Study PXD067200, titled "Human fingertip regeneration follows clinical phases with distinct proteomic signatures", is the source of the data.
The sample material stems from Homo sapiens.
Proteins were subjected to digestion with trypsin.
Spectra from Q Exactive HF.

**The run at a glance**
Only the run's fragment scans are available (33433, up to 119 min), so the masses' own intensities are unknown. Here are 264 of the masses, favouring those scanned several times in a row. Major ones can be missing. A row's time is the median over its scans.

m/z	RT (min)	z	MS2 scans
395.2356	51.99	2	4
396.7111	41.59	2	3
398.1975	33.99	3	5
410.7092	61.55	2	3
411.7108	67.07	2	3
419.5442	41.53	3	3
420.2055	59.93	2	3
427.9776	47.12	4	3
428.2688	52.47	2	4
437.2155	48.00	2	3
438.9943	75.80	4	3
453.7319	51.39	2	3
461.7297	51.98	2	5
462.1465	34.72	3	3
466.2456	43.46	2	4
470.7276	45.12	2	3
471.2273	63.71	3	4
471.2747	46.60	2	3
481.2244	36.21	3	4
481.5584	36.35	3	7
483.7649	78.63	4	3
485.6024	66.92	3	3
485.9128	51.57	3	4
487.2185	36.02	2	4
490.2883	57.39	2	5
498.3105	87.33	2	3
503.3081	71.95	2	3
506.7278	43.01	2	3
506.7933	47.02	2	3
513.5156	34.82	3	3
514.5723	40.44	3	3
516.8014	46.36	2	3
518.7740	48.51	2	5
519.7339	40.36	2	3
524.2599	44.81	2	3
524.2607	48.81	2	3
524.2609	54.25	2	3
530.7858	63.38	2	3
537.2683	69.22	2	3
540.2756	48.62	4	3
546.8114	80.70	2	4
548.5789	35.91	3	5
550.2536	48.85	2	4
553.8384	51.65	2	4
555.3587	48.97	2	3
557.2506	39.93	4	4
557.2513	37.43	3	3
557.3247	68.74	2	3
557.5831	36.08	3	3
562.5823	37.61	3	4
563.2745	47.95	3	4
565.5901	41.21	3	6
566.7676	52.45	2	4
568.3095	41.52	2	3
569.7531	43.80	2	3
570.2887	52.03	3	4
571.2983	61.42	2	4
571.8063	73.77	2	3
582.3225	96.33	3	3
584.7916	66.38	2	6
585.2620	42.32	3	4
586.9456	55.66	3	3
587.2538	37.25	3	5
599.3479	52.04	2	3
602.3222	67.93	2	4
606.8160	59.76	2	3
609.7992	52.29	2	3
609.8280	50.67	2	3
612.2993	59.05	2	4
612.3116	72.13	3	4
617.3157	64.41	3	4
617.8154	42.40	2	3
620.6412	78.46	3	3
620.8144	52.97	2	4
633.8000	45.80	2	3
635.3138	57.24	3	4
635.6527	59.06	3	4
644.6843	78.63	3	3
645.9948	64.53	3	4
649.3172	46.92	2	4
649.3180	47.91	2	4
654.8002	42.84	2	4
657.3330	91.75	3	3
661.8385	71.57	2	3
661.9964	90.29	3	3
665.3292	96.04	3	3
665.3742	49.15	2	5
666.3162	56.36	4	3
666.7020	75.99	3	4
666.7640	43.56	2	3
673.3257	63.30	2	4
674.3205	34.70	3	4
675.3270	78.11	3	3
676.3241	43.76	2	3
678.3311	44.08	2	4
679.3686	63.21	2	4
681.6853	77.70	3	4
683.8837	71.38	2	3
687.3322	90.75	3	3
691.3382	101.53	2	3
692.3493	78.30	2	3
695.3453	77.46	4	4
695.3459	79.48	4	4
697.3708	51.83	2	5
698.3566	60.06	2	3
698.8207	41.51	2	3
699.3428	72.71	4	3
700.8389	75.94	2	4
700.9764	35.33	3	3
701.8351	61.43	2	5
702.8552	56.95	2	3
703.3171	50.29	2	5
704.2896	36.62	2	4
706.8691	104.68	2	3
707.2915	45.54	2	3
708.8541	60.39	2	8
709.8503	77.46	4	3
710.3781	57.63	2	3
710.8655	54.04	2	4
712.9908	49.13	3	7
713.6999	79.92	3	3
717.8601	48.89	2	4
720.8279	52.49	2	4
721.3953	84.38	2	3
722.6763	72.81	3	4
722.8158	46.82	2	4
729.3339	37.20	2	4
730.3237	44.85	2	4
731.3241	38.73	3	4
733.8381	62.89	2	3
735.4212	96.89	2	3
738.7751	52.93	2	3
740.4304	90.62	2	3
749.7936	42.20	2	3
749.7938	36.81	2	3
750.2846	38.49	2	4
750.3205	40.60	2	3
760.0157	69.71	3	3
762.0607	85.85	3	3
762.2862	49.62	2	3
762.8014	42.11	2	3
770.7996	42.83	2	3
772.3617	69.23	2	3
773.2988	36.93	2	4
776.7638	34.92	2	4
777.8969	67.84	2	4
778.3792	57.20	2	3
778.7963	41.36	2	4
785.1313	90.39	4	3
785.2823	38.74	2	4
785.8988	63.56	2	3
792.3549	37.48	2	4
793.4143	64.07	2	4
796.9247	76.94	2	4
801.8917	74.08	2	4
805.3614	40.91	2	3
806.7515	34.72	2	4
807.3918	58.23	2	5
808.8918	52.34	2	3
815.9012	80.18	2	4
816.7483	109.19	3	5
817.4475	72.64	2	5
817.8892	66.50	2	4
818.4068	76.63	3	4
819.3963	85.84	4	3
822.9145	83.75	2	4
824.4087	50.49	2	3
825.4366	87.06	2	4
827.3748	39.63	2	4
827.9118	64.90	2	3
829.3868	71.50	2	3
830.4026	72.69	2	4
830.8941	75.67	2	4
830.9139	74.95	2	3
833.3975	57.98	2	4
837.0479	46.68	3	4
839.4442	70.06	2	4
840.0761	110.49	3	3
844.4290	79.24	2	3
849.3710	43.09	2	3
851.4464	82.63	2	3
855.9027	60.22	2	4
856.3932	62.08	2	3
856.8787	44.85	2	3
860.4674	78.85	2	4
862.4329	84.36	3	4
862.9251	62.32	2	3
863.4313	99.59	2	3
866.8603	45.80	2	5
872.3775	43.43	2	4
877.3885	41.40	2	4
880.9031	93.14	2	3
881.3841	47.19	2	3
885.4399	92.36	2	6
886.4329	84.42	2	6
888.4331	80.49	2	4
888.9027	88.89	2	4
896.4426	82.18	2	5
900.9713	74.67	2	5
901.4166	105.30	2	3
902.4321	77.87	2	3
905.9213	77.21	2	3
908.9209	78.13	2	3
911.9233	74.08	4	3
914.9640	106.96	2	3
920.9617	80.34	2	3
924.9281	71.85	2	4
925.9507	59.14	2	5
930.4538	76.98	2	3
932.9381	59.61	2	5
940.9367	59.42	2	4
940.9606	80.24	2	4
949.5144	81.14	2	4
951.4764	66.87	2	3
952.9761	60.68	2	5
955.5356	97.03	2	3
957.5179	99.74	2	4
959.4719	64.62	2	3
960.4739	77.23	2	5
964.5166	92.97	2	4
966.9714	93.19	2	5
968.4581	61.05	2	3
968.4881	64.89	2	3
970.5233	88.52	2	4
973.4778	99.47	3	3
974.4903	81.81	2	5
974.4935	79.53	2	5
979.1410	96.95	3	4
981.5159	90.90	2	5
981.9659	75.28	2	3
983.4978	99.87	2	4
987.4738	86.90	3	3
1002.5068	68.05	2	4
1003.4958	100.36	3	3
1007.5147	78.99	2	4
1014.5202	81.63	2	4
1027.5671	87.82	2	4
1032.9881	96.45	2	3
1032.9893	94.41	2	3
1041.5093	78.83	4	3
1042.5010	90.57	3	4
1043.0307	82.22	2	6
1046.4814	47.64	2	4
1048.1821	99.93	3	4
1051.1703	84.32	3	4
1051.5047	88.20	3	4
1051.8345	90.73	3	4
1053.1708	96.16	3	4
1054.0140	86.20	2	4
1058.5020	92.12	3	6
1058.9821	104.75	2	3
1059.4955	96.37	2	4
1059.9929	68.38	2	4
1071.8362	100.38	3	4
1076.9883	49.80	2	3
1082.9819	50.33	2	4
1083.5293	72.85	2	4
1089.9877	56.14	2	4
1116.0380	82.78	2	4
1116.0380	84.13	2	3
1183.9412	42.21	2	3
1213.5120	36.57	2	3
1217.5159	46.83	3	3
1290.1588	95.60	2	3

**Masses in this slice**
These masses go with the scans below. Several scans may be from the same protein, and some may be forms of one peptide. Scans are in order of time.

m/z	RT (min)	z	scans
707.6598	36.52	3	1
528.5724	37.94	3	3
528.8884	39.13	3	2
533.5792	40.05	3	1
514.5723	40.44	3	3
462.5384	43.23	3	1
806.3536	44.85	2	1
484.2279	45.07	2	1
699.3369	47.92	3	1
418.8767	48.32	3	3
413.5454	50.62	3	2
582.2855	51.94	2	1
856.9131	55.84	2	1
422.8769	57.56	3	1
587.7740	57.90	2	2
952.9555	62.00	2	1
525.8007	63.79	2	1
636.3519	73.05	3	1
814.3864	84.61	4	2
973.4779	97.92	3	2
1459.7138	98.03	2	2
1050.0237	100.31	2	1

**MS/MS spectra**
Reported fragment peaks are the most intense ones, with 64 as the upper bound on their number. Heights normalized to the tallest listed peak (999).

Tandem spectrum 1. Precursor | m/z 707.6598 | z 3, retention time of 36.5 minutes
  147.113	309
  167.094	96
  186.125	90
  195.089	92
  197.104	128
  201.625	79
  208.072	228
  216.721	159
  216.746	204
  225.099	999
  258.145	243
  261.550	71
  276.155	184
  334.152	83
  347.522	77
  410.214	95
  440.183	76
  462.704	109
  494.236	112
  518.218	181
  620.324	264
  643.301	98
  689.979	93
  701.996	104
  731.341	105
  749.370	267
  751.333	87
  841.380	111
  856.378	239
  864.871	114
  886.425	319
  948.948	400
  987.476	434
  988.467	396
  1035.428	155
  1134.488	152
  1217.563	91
Top hit: SHK[Carbamidomethyl]SYSC[Carbamidomethyl]QVTHEGSTVEK [fairly confident]
Source protein: Immunoglobulin lambda constant 3 (IGLC3, P0DOY3)
Peaks accounted for: y1 at 147.113; a2 at 197.104; b2 at 225.099; y2-H2O at 258.145; y2 at 276.155; b3 at 410.214; y9²⁺ at 494.236; b8²⁺ at 518.218; y6 at 620.324; prec-NH3³⁺ at 701.996; y13²⁺ at 731.341; y7 at 749.370; b12²⁺ at 751.333; y15²⁺ at 856.378; b15-H2O²⁺ at 864.871; y8 at 886.425; y16²⁺ at 948.948; y9 at 987.476; b8 at 1035.428; b9 at 1134.488

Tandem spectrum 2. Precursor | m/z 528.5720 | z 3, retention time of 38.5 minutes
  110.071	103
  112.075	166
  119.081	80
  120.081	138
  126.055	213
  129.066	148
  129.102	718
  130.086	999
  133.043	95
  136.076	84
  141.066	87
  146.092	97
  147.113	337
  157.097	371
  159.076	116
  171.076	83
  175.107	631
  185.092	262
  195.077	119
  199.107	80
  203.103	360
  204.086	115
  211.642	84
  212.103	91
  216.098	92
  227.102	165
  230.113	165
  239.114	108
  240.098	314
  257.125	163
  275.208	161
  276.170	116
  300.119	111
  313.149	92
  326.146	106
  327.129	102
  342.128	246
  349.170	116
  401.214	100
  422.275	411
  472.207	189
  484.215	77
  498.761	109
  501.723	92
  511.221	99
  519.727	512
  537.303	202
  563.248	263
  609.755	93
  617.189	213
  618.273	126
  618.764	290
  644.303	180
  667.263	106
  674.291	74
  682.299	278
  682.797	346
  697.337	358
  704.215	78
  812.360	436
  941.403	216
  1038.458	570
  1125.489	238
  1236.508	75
Top hit: TTQQSPEDC[Carbamidomethyl]DFKK [confident]
Source protein: Cathelicidin antimicrobial peptide (CAMP, P49913)
Peaks accounted for: imm F at 120.081; y1-H2O at 129.102; y1-NH3 at 130.086; imm C(cam) at 133.043; y1 at 147.113; a2 at 175.107; b2-H2O at 185.092; PE-CO internal at 199.107; b2 at 203.103; y3²⁺ at 211.642; TQ-H2O internal at 212.103; QS internal at 216.098; PE internal at 227.102; TQ internal at 230.113; QQ internal at 257.125; y2 at 275.208; FK internal at 276.170; b3-H2O at 313.149; PED internal at 342.128; y5²⁺ at 349.170; y3 at 422.275; y8-NH3²⁺ at 511.221; y8²⁺ at 519.727; y4 at 537.303; y9²⁺ at 563.248; PEDC[Carbamidomethyl]D internal at 617.189; y10-H2O²⁺ at 618.273; y10-NH3²⁺ at 618.764; y11-H2O²⁺ at 682.299; y11-NH3²⁺ at 682.797; y5 at 697.337; y6 at 812.360; y7 at 941.403; y8 at 1038.458; y9 at 1125.489

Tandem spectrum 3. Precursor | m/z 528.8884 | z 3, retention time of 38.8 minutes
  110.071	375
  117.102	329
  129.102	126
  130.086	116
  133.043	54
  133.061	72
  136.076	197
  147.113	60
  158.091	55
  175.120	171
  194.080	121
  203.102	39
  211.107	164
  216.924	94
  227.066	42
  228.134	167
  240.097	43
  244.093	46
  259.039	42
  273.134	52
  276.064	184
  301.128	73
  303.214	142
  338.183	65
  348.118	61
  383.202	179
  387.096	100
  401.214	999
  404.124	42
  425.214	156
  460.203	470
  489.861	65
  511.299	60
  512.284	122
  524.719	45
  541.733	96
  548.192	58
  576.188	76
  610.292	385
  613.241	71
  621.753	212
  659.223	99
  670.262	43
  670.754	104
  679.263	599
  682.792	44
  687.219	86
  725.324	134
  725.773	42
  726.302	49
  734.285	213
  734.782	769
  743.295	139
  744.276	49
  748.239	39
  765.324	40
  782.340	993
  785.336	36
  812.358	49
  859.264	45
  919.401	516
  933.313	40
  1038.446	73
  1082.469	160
Top hit: VQDC[Carbamidomethyl]YHGDGQSYR [confident]
Source protein: Plasminogen (PLG, P00747) (or a close relative)
Peaks accounted for: imm H at 110.071; imm C(cam) at 133.043; imm Y at 136.076; y1-NH3 at 158.091; y1 at 175.120; b2-NH3 at 211.107; b2 at 228.134; QD internal at 244.093; YH-CO internal at 273.134; DC[Carbamidomethyl] internal at 276.064; YH internal at 301.128; y2 at 338.183; QDC[Carbamidomethyl] internal at 404.124; y3 at 425.214; y8²⁺ at 460.203; y9²⁺ at 541.733; DC[Carbamidomethyl]YH internal at 576.188; y5 at 610.292; y10-NH3²⁺ at 613.241; y10²⁺ at 621.753; y11-H2O²⁺ at 670.262; y11-NH3²⁺ at 670.754; y11²⁺ at 679.263; y6 at 725.324; y12-H2O²⁺ at 734.285; y12-NH3²⁺ at 734.782; y12²⁺ at 743.295; y7-NH3 at 765.324; y7 at 782.340; y8 at 919.401; y9 at 1082.469

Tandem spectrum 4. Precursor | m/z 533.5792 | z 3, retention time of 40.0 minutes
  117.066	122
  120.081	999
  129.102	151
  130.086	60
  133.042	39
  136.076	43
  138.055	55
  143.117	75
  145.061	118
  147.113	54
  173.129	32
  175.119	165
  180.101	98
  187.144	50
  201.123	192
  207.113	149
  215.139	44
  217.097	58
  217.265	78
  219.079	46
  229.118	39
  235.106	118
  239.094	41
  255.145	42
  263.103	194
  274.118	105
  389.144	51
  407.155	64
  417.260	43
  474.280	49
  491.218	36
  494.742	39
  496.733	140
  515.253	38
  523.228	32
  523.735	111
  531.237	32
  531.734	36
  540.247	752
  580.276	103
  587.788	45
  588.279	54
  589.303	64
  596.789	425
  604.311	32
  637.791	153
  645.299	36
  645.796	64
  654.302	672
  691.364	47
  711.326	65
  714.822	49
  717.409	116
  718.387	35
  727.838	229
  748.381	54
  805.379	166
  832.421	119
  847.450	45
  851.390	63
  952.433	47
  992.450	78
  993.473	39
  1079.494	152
Top hit: GSFDISC[Carbamidomethyl]DKDNK[Carbamidomethyl]R [tentative]; or GSFDISC[Carbamidomethyl]DKD[Carbamidomethyl]NKR [doubtful]; or GSFDISC[Carbamidomethyl]DK[Carbamidomethyl]DNKR [doubtful]
Positional isomers that this scan does not fully resolve.
Source protein: Cathelicidin antimicrobial peptide (CAMP, P49913), if the peptide is right
Peaks accounted for, assuming the first: a2 at 117.066; imm F at 120.081; imm C(cam) at 133.042; b2 at 145.061; IS-CO internal at 173.129; y1 at 175.119; IS internal at 201.123; SF-CO internal at 207.113; SF-H2O internal at 217.097; DI internal at 229.118; SF internal at 235.106; FD internal at 263.103; b3-H2O at 274.118; b4-H2O at 389.144; b4 at 407.155; y3 at 474.280; y7²⁺ at 496.733; y8-H2O²⁺ at 531.237; y8-NH3²⁺ at 531.734; y8²⁺ at 540.247; y9-H2O²⁺ at 587.788; y9-NH3²⁺ at 588.279; y4 at 589.303; y9²⁺ at 596.789; y10-H2O²⁺ at 645.299; y10-NH3²⁺ at 645.796; y10²⁺ at 654.302; y5 at 717.409; y11²⁺ at 727.838; y6 at 832.421; y7 at 992.450; y8 at 1079.494

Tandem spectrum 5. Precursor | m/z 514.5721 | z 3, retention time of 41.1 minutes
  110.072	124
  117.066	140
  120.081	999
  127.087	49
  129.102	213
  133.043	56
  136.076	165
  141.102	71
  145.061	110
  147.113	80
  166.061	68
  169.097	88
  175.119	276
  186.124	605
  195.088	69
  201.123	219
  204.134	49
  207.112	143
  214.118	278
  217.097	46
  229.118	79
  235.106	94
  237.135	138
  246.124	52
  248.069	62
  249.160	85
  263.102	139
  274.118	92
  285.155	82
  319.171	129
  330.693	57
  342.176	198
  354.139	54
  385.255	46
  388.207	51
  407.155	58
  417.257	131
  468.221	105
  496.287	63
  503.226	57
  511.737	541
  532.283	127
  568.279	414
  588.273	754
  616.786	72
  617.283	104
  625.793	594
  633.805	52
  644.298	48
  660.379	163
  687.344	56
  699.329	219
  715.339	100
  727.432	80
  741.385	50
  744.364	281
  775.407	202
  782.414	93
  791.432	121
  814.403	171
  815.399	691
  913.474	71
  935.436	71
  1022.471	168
Top hit: GSFDISC[Carbamidomethyl]DKDNKR [confident]
Source protein: Cathelicidin antimicrobial peptide (CAMP, P49913)
Peaks accounted for: a2 at 117.066; imm F at 120.081; imm C(cam) at 133.043; b2 at 145.061; y1 at 175.119; IS internal at 201.123; SF-CO internal at 207.112; SF-H2O internal at 217.097; DI internal at 229.118; SF internal at 235.106; SC[Carbamidomethyl] internal at 248.069; FD internal at 263.102; b3-H2O at 274.118; y5²⁺ at 330.693; y6²⁺ at 388.207; b4 at 407.155; y3 at 417.257; y7²⁺ at 468.221; y8-NH3²⁺ at 503.226; y8²⁺ at 511.737; y4 at 532.283; y9²⁺ at 568.279; y10-H2O²⁺ at 616.786; y10-NH3²⁺ at 617.283; y10²⁺ at 625.793; y5 at 660.379; y11²⁺ at 699.329; y6 at 775.407; y7 at 935.436; y8 at 1022.471

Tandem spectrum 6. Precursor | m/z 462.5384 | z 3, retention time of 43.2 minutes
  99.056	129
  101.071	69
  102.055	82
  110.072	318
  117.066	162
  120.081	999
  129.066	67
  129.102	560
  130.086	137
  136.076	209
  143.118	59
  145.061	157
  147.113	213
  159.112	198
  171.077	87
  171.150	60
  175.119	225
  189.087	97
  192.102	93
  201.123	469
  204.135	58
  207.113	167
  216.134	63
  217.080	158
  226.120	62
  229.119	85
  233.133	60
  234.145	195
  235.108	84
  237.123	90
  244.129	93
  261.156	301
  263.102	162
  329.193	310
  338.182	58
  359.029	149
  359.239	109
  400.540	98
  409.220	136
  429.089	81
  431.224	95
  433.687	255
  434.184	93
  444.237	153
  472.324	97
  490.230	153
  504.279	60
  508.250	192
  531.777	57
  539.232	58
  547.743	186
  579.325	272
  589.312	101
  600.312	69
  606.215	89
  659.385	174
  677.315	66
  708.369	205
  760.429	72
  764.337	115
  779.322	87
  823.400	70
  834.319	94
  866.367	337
Compared with scan 5, the neutral mass is about 156.10 Da lighter. Recurring here: that scan's b2. Shifted by that mass, divided by the ion's charge: scan 5's y3 to 261.156 (y2 here), y5 to 504.279 (y4 here), y8 to 866.367 (y7 here), y8²⁺ to 433.687 (y7²⁺ here), y9²⁺ to 490.230 (y8²⁺ here).
Top hit: GSFDISC[Carbamidomethyl]DKDNK [confident]
Source protein: Cathelicidin antimicrobial peptide (CAMP, P49913)
Peaks accounted for: a2 at 117.066; imm F at 120.081; y1-H2O at 129.102; y1-NH3 at 130.086; b2 at 145.061; y1 at 147.113; y2-NH3 at 244.129; y2 at 261.156; y7²⁺ at 433.687; y8²⁺ at 490.230; y4 at 504.279; y9-NH3²⁺ at 539.232; y9²⁺ at 547.743; y7 at 866.367
Probable co-eluting peptide: TDEGIAYR, 2+, precursor 462.72. Ions: y1 at 175.119; b2 at 217.080; y2 at 338.182; y3 at 409.220; y5 at 579.325; y6 at 708.369; y7 at 823.400

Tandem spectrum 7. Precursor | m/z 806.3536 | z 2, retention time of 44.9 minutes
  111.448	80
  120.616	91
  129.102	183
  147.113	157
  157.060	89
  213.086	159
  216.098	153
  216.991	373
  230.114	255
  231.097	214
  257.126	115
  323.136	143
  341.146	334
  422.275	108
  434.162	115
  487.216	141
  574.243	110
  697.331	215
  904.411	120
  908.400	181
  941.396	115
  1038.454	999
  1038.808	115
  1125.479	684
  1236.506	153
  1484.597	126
Relative to scan 2, the neutral mass is about 28.00 Da heavier. Shared peaks include that scan's y1, y3, y5, y7, y8 and y9. Shifted by that mass: scan 2's b2 to 231.097.
Top hit: [Formyl]-TTQQSPEDC[Carbamidomethyl]DFKK [tentative]; or T[Formyl]TQQSPEDC[Carbamidomethyl]DFKK [doubtful]; or TT[Formyl]QQSPEDC[Carbamidomethyl]DFKK [doubtful]
Positional isomers that this scan does not fully resolve.
Source protein: Cathelicidin antimicrobial peptide (CAMP, P49913)
Peaks accounted for, assuming the first: y1-H2O at 129.102; y1 at 147.113; b2-H2O at 213.086; QS internal at 216.098; TQ internal at 230.114; b2 at 231.097; QQ internal at 257.126; b3-H2O at 341.146; y3 at 422.275; b4 at 487.216; b5 at 574.243; y5 at 697.331; y7 at 941.396; y8 at 1038.454; y9 at 1125.479; y10-NH3 at 1236.506

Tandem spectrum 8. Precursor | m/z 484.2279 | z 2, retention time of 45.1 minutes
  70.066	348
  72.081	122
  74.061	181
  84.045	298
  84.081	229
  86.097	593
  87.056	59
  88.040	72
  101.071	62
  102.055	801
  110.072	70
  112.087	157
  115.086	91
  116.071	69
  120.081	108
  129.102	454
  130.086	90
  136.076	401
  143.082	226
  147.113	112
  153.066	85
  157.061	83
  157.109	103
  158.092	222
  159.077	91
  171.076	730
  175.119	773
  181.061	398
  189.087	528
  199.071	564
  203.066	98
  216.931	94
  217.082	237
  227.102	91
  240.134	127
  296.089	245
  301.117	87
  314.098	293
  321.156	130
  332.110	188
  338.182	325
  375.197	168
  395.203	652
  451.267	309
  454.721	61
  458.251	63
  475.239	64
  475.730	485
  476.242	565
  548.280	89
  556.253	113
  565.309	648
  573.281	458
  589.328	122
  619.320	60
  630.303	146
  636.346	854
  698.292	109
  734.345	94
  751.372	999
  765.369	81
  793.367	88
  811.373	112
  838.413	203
Top hit: [Acetyl]-SSDANLYR [fairly confident]
Source protein: Cathelicidin antimicrobial peptide (CAMP, P49913)
Peaks accounted for: imm L/I at 86.097; imm N at 87.056; imm D at 88.040; a1 at 102.055; imm R-NH3 at 112.087; imm Y at 136.076; y1-H2O at 157.109; y1-NH3 at 158.092; y1 at 175.119; a2 at 189.087; b2-H2O at 199.071; SD internal at 203.066; b2 at 217.082; DAN internal at 301.117; b3-H2O at 314.098; y2-NH3 at 321.156; b3 at 332.110; y2 at 338.182; y3 at 451.267; y4-NH3 at 548.280; y4 at 565.309; y5-NH3 at 619.320; y5 at 636.346; y6-NH3 at 734.345; y6 at 751.372; y7 at 838.413

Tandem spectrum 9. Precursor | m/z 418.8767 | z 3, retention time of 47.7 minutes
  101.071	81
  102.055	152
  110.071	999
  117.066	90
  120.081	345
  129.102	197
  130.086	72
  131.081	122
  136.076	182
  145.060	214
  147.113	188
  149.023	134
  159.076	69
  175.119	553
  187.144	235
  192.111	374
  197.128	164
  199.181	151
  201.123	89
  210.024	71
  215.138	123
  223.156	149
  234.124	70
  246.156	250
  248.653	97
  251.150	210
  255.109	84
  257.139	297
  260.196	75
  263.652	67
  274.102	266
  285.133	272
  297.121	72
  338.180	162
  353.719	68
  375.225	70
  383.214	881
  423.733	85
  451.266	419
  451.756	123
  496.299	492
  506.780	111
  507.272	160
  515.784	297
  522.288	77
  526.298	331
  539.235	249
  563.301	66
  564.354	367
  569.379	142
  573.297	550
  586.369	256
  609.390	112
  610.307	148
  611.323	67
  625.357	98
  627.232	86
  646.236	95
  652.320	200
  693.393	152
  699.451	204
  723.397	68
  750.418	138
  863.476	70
Top hit: unassigned

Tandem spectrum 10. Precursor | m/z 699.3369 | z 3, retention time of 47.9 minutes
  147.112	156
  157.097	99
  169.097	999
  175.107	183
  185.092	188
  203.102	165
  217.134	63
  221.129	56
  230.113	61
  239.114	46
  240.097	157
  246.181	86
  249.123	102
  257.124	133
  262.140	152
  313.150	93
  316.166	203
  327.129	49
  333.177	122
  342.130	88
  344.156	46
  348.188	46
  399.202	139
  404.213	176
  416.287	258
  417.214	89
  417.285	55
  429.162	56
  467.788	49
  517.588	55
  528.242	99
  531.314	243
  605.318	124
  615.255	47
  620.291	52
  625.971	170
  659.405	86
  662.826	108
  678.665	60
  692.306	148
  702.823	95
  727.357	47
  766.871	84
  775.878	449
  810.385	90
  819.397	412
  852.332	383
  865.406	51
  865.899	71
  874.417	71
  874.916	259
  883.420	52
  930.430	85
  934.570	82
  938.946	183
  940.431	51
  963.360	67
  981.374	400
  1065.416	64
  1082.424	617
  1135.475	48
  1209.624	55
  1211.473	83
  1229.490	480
Against scan 2, the neutral mass is about 512.29 Da heavier. Shared peaks include scan 2's b2 and y1. Moved by the same mass, divided by the ion's charge: that scan's y3 to 934.570 (y8 here), y3²⁺ to 467.788 (y8²⁺ here), y5 to 1209.624 (y10 here), y5²⁺ to 605.318 (y10²⁺ here), y8²⁺ to 775.878 (y13²⁺ here).
Top hit: TTQQSPEDC[Carbamidomethyl]DFKKDGLVK [confident]
Source protein: Cathelicidin antimicrobial peptide (CAMP, P49913)
Peaks accounted for: y1 at 147.112; a2 at 175.107; b2-H2O at 185.092; b2 at 203.102; y2 at 246.181; b3-H2O at 313.150; PED internal at 342.130; QQS internal at 344.156; y4 at 416.287; SPED internal at 429.162; y8²⁺ at 467.788; b5-H2O at 528.242; y5 at 531.314; y10²⁺ at 605.318; y6 at 659.405; y11²⁺ at 662.826; y12²⁺ at 727.357; y13-H2O²⁺ at 766.871; y13²⁺ at 775.878; y14-H2O²⁺ at 810.385; y14²⁺ at 819.397; y15-H2O²⁺ at 874.417; y15-NH3²⁺ at 874.916; y15²⁺ at 883.420; y8 at 934.570; y16-NH3²⁺ at 938.946; y10 at 1209.624

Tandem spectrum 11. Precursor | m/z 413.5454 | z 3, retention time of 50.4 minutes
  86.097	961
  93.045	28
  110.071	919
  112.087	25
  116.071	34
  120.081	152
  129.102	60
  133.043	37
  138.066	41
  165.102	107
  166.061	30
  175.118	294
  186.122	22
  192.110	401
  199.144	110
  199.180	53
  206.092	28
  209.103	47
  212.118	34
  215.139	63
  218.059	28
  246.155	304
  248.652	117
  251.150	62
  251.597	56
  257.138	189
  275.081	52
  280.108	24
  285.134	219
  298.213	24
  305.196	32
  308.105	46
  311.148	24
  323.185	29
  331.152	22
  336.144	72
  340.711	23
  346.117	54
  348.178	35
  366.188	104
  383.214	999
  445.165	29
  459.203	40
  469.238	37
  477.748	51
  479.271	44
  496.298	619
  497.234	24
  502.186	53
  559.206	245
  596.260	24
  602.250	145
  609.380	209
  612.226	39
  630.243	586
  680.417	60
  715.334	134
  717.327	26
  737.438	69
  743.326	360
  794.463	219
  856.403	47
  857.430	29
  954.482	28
Top hit: HFC[Carbamidomethyl]GGALIHAR [confident]
Source protein: Azurocidin (AZU1, P20160)
Peaks accounted for: imm L/I at 86.097; imm H at 110.071; imm R-NH3 at 112.087; imm F at 120.081; imm C(cam) at 133.043; y1 at 175.118; y3²⁺ at 192.110; HA internal at 209.103; C[Carbamidomethyl]G internal at 218.059; y2 at 246.155; y4²⁺ at 248.652; IH internal at 251.150; b4²⁺ at 251.597; a2 at 257.138; C[Carbamidomethyl]GG internal at 275.081; b5²⁺ at 280.108; b2 at 285.134; ALI internal at 298.213; y5²⁺ at 305.196; FC[Carbamidomethyl] internal at 308.105; y6²⁺ at 340.711; C[Carbamidomethyl]GGA internal at 346.117; y3-NH3 at 366.188; y3 at 383.214; b3 at 445.165; y9-NH3²⁺ at 469.238; y9²⁺ at 477.748; y4-NH3 at 479.271; y4 at 496.298; b9²⁺ at 497.234; b4 at 502.186; b5 at 559.206; a6 at 602.250; y5 at 609.380; b6-H2O at 612.226; b6 at 630.243; y6 at 680.417; a7 at 715.334; y7 at 737.438; b7 at 743.326; y8 at 794.463; b8 at 856.403; y9 at 954.482

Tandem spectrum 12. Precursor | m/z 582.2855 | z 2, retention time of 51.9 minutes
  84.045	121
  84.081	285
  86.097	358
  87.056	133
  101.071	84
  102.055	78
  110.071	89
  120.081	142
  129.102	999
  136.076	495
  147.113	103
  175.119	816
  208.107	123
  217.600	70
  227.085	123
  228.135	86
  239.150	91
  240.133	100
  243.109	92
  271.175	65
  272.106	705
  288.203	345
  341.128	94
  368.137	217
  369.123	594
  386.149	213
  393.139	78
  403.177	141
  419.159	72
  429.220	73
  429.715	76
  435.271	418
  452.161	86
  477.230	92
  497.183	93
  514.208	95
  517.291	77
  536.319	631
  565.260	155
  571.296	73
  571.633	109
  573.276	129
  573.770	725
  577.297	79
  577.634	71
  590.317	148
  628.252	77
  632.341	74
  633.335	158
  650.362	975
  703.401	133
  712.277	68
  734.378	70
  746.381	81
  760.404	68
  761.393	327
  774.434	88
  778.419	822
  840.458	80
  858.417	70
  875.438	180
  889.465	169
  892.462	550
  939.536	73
Top hit: C[Pyro-carbamidomethyl]KNQNTFLR [leaning]
Source protein: Eosinophil cationic protein (RNASE3, P12724), if the peptide is right
Peaks accounted for: imm Q-NH3 at 84.045; imm K-NH3 at 84.081; imm L/I at 86.097; imm N at 87.056; imm Q at 101.071; imm F at 120.081; y1 at 175.119; NQ internal at 243.109; y2-NH3 at 271.175; b2 at 272.106; y2 at 288.203; b3-H2O at 368.137; b3-NH3 at 369.123; b3 at 386.149; y3 at 435.271; b4-NH3 at 497.183; b4 at 514.208; y4 at 536.319; prec-H2O²⁺ at 573.276; prec-NH3²⁺ at 573.770; b5 at 628.252; y5-NH3 at 633.335; y5 at 650.362; b6-NH3 at 712.277; y6-H2O at 760.404; y6-NH3 at 761.393; y6 at 778.419; y7-NH3 at 875.438; y7 at 892.462

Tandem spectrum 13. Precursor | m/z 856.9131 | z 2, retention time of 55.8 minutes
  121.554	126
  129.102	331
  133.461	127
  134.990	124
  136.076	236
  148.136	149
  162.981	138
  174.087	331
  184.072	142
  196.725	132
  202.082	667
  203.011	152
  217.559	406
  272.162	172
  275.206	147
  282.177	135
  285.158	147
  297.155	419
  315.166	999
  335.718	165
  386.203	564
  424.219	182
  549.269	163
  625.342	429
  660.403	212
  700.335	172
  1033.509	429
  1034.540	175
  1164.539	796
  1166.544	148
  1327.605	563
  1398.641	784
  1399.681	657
Top hit: NSIAYMDEETGNLKK [confident]
Source protein: Collagen alpha-2(I) chain (COL1A2, P08123)
Peaks accounted for: y1-H2O at 129.102; imm Y at 136.076; a2 at 174.087; b2-H2O at 184.072; b2 at 202.082; SIA internal at 272.162; y2 at 275.206; b3-H2O at 297.155; b3 at 315.166; b4 at 386.203; b5 at 549.269; y6 at 660.403; y9 at 1033.509; y10 at 1164.539; y11 at 1327.605; y12 at 1398.641

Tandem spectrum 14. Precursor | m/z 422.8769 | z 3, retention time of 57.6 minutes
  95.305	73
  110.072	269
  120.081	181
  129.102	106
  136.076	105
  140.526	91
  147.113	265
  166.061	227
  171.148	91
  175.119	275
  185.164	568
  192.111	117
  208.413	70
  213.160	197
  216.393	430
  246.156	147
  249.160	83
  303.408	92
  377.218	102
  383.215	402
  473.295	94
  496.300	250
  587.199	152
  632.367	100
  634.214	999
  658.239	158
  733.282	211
Compared with scan 11, the neutral mass is about 27.99 Da heavier. Recurring here: that scan's y1, y2, y3, y3²⁺ and y4. Moved by the same mass: scan 11's b5 to 587.199, b6 to 658.239.
Top hit: [Formyl]-HFC[Carbamidomethyl]GGALIHAR [fairly confident]
Source protein: Azurocidin (AZU1, P20160)
Peaks accounted for: imm H at 110.072; imm F at 120.081; b1 at 166.061; y1 at 175.119; y3²⁺ at 192.111; y2 at 246.156; y3 at 383.215; y4 at 496.300; b5 at 587.199; b6 at 658.239

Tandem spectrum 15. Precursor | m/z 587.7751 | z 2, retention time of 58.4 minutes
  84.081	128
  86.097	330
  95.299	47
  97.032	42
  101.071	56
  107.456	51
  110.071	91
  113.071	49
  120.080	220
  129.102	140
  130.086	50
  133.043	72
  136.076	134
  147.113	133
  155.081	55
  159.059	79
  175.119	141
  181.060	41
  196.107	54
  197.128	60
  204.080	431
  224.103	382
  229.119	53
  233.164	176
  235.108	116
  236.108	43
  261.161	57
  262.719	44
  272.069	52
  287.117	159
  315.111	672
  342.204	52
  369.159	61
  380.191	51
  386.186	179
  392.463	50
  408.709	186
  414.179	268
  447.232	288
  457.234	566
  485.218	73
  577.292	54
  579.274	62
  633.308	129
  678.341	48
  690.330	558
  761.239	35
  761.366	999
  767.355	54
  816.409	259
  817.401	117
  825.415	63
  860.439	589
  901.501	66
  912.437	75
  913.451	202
Top hit: [Delta:H(2)C(2)]-C[Carbamidomethyl]QVAGWGSQR [fairly confident]
Source protein: Azurocidin (AZU1, P20160)
Peaks accounted for: imm Q at 101.071; imm C(cam) at 133.043; a1 at 159.059; y1 at 175.119; a2 at 287.117; b2 at 315.111; a3 at 386.186; b3 at 414.179; y4 at 447.232; b4 at 485.218; y5 at 633.308; y6 at 690.330; y7 at 761.366; y8 at 860.439

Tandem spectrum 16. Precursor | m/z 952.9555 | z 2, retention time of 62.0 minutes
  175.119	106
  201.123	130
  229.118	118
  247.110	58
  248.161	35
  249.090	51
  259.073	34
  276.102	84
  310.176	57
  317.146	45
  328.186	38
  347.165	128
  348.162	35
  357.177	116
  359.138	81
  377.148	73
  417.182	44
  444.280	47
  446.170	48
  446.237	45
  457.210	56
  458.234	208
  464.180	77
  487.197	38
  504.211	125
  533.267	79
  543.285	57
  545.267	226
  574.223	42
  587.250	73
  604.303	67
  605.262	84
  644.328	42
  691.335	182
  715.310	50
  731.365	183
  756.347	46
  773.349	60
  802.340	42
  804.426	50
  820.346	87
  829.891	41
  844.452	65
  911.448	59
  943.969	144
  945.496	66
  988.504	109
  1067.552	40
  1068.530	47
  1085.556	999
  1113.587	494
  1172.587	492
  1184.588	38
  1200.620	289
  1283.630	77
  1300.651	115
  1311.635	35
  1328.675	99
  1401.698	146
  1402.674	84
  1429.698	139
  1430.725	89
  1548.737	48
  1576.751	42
Top hit: DIQM[Oxidation]TQT[Dehydrated]PSSLSASLGDR [doubtful]; or DIQM[Oxidation]TQTPS[Dehydrated]SLSASLGDR [doubtful]; or DIQM[Oxidation]TQTPSS[Dehydrated]LSASLGDR [doubtful]; or DIQM[Oxidation]TQTPSSLS[Dehydrated]ASLGDR [doubtful]
Positional isomers that this scan does not fully resolve.
Peaks accounted for, assuming the first: y1 at 175.119; a2 at 201.123; b2 at 229.118; y3 at 347.165; b3 at 357.177; QM[Oxidation]T-H2O internal at 359.138; QM[Oxidation]T internal at 377.148; b4 at 504.211; b5-H2O at 587.250; b5 at 605.262; b6-H2O at 715.310; y16-H2O²⁺ at 829.891; y12 at 1172.587; y13-NH3 at 1283.630; y13 at 1300.651; y14 at 1401.698; y15 at 1548.737

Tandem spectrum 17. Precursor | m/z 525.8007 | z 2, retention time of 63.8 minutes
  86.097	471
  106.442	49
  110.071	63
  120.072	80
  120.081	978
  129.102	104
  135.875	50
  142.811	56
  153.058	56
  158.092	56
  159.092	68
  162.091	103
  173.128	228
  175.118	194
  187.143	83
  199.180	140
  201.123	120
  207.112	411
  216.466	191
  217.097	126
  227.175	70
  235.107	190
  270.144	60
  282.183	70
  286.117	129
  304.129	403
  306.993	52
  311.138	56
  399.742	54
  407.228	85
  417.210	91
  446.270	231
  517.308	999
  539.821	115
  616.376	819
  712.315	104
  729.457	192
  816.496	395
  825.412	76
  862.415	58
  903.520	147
Top hit: FSSLVAATVR [confident]
Source protein: Hexokinase-3 (HK3, P52790)
Peaks accounted for: imm L/I at 86.097; imm F at 120.081; y1-NH3 at 158.092; SL-CO internal at 173.128; y1 at 175.118; SL internal at 201.123; a2 at 207.112; b2-H2O at 217.097; b2 at 235.107; b3-H2O at 304.129; y8-H2O²⁺ at 399.742; b4-H2O at 417.210; y4 at 446.270; y5 at 517.308; y6 at 616.376; y7 at 729.457; y8 at 816.496; y9 at 903.520

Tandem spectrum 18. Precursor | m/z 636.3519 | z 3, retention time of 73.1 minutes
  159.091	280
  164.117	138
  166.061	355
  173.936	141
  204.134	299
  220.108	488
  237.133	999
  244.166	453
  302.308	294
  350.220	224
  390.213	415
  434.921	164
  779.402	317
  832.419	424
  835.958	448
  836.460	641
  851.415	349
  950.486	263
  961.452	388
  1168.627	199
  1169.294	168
Top hit: VHLPEVRVQVWFQNR [tentative]
Source protein: Retina and anterior neural fold homeobox protein 2 (RAX2, Q96IS3), if the peptide is right
Peaks accounted for: imm W at 159.091; b2 at 237.133; b3 at 350.220; y12²⁺ at 779.402; y6-NH3 at 832.419; y13²⁺ at 835.958; y13²⁺ 13C at 836.460

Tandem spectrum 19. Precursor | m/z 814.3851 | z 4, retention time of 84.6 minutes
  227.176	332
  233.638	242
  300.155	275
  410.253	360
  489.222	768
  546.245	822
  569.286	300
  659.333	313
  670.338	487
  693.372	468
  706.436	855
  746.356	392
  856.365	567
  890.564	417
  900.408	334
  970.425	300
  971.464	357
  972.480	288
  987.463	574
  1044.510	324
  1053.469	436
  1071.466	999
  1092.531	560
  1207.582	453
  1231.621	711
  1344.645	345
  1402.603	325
Top hit: [Delta:H(2)C(2)]-RGGIC[Carbamidomethyl]NGDGGTPLVC[Carbamidomethyl]EGLAHGVASFSLGPC[Carbamidomethyl]GR [tentative]
Source protein: Azurocidin (AZU1, P20160), if the peptide is right
Peaks accounted for: EGL internal at 300.155; b4 at 410.253; y4 at 489.222; y5 at 546.245; y6 at 659.333; y7 at 746.356; b8 at 856.365; b10 at 970.425; y19²⁺ at 987.463; b11-H2O at 1053.469; b11 at 1071.466; y21²⁺ at 1092.531; y12 at 1207.582; y13 at 1344.645

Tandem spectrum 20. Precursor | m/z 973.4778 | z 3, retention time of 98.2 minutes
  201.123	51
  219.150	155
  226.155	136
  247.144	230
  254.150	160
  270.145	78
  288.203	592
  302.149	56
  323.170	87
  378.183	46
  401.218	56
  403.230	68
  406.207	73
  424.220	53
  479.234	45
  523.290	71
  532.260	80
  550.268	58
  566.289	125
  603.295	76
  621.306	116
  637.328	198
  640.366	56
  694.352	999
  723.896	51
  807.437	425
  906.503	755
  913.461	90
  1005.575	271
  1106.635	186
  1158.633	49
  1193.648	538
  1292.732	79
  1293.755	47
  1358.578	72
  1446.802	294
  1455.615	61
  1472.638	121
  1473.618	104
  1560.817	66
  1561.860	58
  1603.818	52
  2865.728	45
Top hit: FVMTAASC[Carbamidomethyl]FQSQNPGVSTVVLGAYDLR [confident]
Source protein: Azurocidin (AZU1, P20160)
Peaks accounted for: TV internal at 201.123; a2 at 219.150; b2 at 247.144; PGV internal at 254.150; y2 at 288.203; b3 at 378.183; y3 at 403.230; b4 at 479.234; b5-H2O at 532.260; b5 at 550.268; y4 at 566.289; b6-H2O at 603.295; b6 at 621.306; y5 at 637.328; y6 at 694.352; y14²⁺ at 723.896; y7 at 807.437; y8 at 906.503; y9 at 1005.575; y10 at 1106.635; y11 at 1193.648; y12 at 1292.732; b12 at 1358.578; y14 at 1446.802; b13-NH3 at 1455.615; b13 at 1472.638; y15 at 1560.817

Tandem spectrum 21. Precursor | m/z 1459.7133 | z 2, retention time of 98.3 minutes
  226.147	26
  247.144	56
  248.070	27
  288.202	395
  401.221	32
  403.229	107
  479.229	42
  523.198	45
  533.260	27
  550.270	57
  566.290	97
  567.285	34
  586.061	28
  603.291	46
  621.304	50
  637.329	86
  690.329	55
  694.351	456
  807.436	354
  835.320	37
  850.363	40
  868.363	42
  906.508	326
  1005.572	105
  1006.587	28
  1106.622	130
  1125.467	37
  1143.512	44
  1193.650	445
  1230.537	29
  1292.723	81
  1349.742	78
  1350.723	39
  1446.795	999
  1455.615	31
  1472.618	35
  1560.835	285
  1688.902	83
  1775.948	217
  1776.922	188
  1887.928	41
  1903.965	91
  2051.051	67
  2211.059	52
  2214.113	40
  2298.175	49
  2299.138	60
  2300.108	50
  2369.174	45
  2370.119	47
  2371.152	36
The same neutral mass as scan 20, in a different charge state and at about the same time. The peaks in common include scan 20's y7, y8, y9, y10, y11, y12, y14 and y15.
Top hit: FVMTAASC[Carbamidomethyl]FQSQNPGVSTVVLGAYDLR [confident]
Source protein: Azurocidin (AZU1, P20160)
Peaks accounted for: b2 at 247.144; SC[Carbamidomethyl] internal at 248.070; y2 at 288.202; y3 at 403.229; b4 at 479.229; SC[Carbamidomethyl]FQ internal at 523.198; b5 at 550.270; y4 at 566.290; b6-H2O at 603.291; b6 at 621.304; y5 at 637.329; b7-H2O at 690.329; y6 at 694.351; y7 at 807.436; b8-H2O at 850.363; b8 at 868.363; y8 at 906.508; y9 at 1005.572; y10 at 1106.622; b10-H2O at 1125.467; b10 at 1143.512; y11 at 1193.650; b11 at 1230.537; y12 at 1292.723; y13 at 1349.742; y14 at 1446.795; b13-NH3 at 1455.615; b13 at 1472.618; y15 at 1560.835; y16 at 1688.902; y17 at 1775.948; y18 at 1903.965; y19 at 2051.051; y20 at 2211.059; y22 at 2369.174

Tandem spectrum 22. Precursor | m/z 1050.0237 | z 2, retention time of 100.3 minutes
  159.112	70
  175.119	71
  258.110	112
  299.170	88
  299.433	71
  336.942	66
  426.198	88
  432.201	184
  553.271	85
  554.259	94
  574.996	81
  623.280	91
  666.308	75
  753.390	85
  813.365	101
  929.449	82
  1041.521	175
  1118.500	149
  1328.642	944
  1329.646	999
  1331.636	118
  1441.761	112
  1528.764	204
Top hit: QGLSGQSLPLGFTFSFPC[Carbamidomethyl]R [fairly confident]
Source protein: Hexokinase-3 (HK3, P52790)
Peaks accounted for: y1 at 175.119; b3 at 299.170; b5-NH3 at 426.198; y3 at 432.201; b6-H2O at 553.271; b6-NH3 at 554.259; y5 at 666.308; b8-H2O at 753.390; y6 at 813.365; prec-NH3²⁺ at 1041.521; y9 at 1118.500; y11 at 1328.642; y11 13C at 1329.646; y13 at 1528.764

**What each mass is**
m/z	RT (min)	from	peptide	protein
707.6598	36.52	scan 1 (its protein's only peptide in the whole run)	SHK[Carbamidomethyl]SYSC[Carbamidomethyl]QVTHEGSTVEK	IGLC3 (rests on one peptide)
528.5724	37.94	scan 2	TTQQSPEDC[Carbamidomethyl]DFKK	CAMP
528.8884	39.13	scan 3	VQDC[Carbamidomethyl]YHGDGQSYR	PLG (or a close relative)
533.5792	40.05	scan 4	GSFDISC[Carbamidomethyl]DKDNK[Carbamidomethyl]R (uncertain)	CAMP, if the peptide is right
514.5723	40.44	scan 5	GSFDISC[Carbamidomethyl]DKDNKR	CAMP
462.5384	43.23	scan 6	GSFDISC[Carbamidomethyl]DKDNK	CAMP
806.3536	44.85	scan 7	[Formyl]-TTQQSPEDC[Carbamidomethyl]DFKK (site uncertain)	CAMP
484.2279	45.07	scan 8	[Acetyl]-SSDANLYR	CAMP
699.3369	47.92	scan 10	TTQQSPEDC[Carbamidomethyl]DFKKDGLVK	CAMP
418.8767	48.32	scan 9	not assigned	-
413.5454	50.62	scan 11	HFC[Carbamidomethyl]GGALIHAR	AZU1
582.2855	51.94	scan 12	C[Pyro-carbamidomethyl]KNQNTFLR (uncertain)	RNASE3, if the peptide is right
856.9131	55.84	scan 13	NSIAYMDEETGNLKK	COL1A2
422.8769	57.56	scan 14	[Formyl]-HFC[Carbamidomethyl]GGALIHAR	AZU1
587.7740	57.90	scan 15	[Delta:H(2)C(2)]-C[Carbamidomethyl]QVAGWGSQR	AZU1
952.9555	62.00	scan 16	DIQM[Oxidation]TQT[Dehydrated]PSSLSASLGDR (only a guess)	-
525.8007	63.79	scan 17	FSSLVAATVR	HK3
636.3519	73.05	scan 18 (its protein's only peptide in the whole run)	VHLPEVRVQVWFQNR (uncertain)	RAX2, if the peptide is right (rests on one peptide)
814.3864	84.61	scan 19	[Delta:H(2)C(2)]-RGGIC[Carbamidomethyl]NGDGGTPLVC[Carbamidomethyl]EGLAHGVASFSLGPC[Carbamidomethyl]GR (only a guess)	AZU1, if the peptide is right
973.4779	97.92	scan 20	FVMTAASC[Carbamidomethyl]FQSQNPGVSTVVLGAYDLR	AZU1
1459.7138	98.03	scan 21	FVMTAASC[Carbamidomethyl]FQSQNPGVSTVVLGAYDLR	AZU1
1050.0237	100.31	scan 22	QGLSGQSLPLGFTFSFPC[Carbamidomethyl]R	HK3

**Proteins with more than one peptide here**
- Scans 2, 5, 6, 7, 8 and 10: 5 peptides of Cathelicidin antimicrobial peptide (CAMP, P49913). These scans cover residues 50-57, 89-106 and 119-131 of its 170 residues. Scan 4 may belong here too.
- Scans 11, 14, 15, 20 and 21: 3 peptides of Azurocidin (AZU1, P20160). These scans cover residues 50-87 and 149-158 of its 251 residues. Scan 19 may belong here too.
- Scans 17 and 22: 2 peptides of Hexokinase-3 (HK3, P52790). These scans cover residues 595-613 and 877-886 of its 923 residues.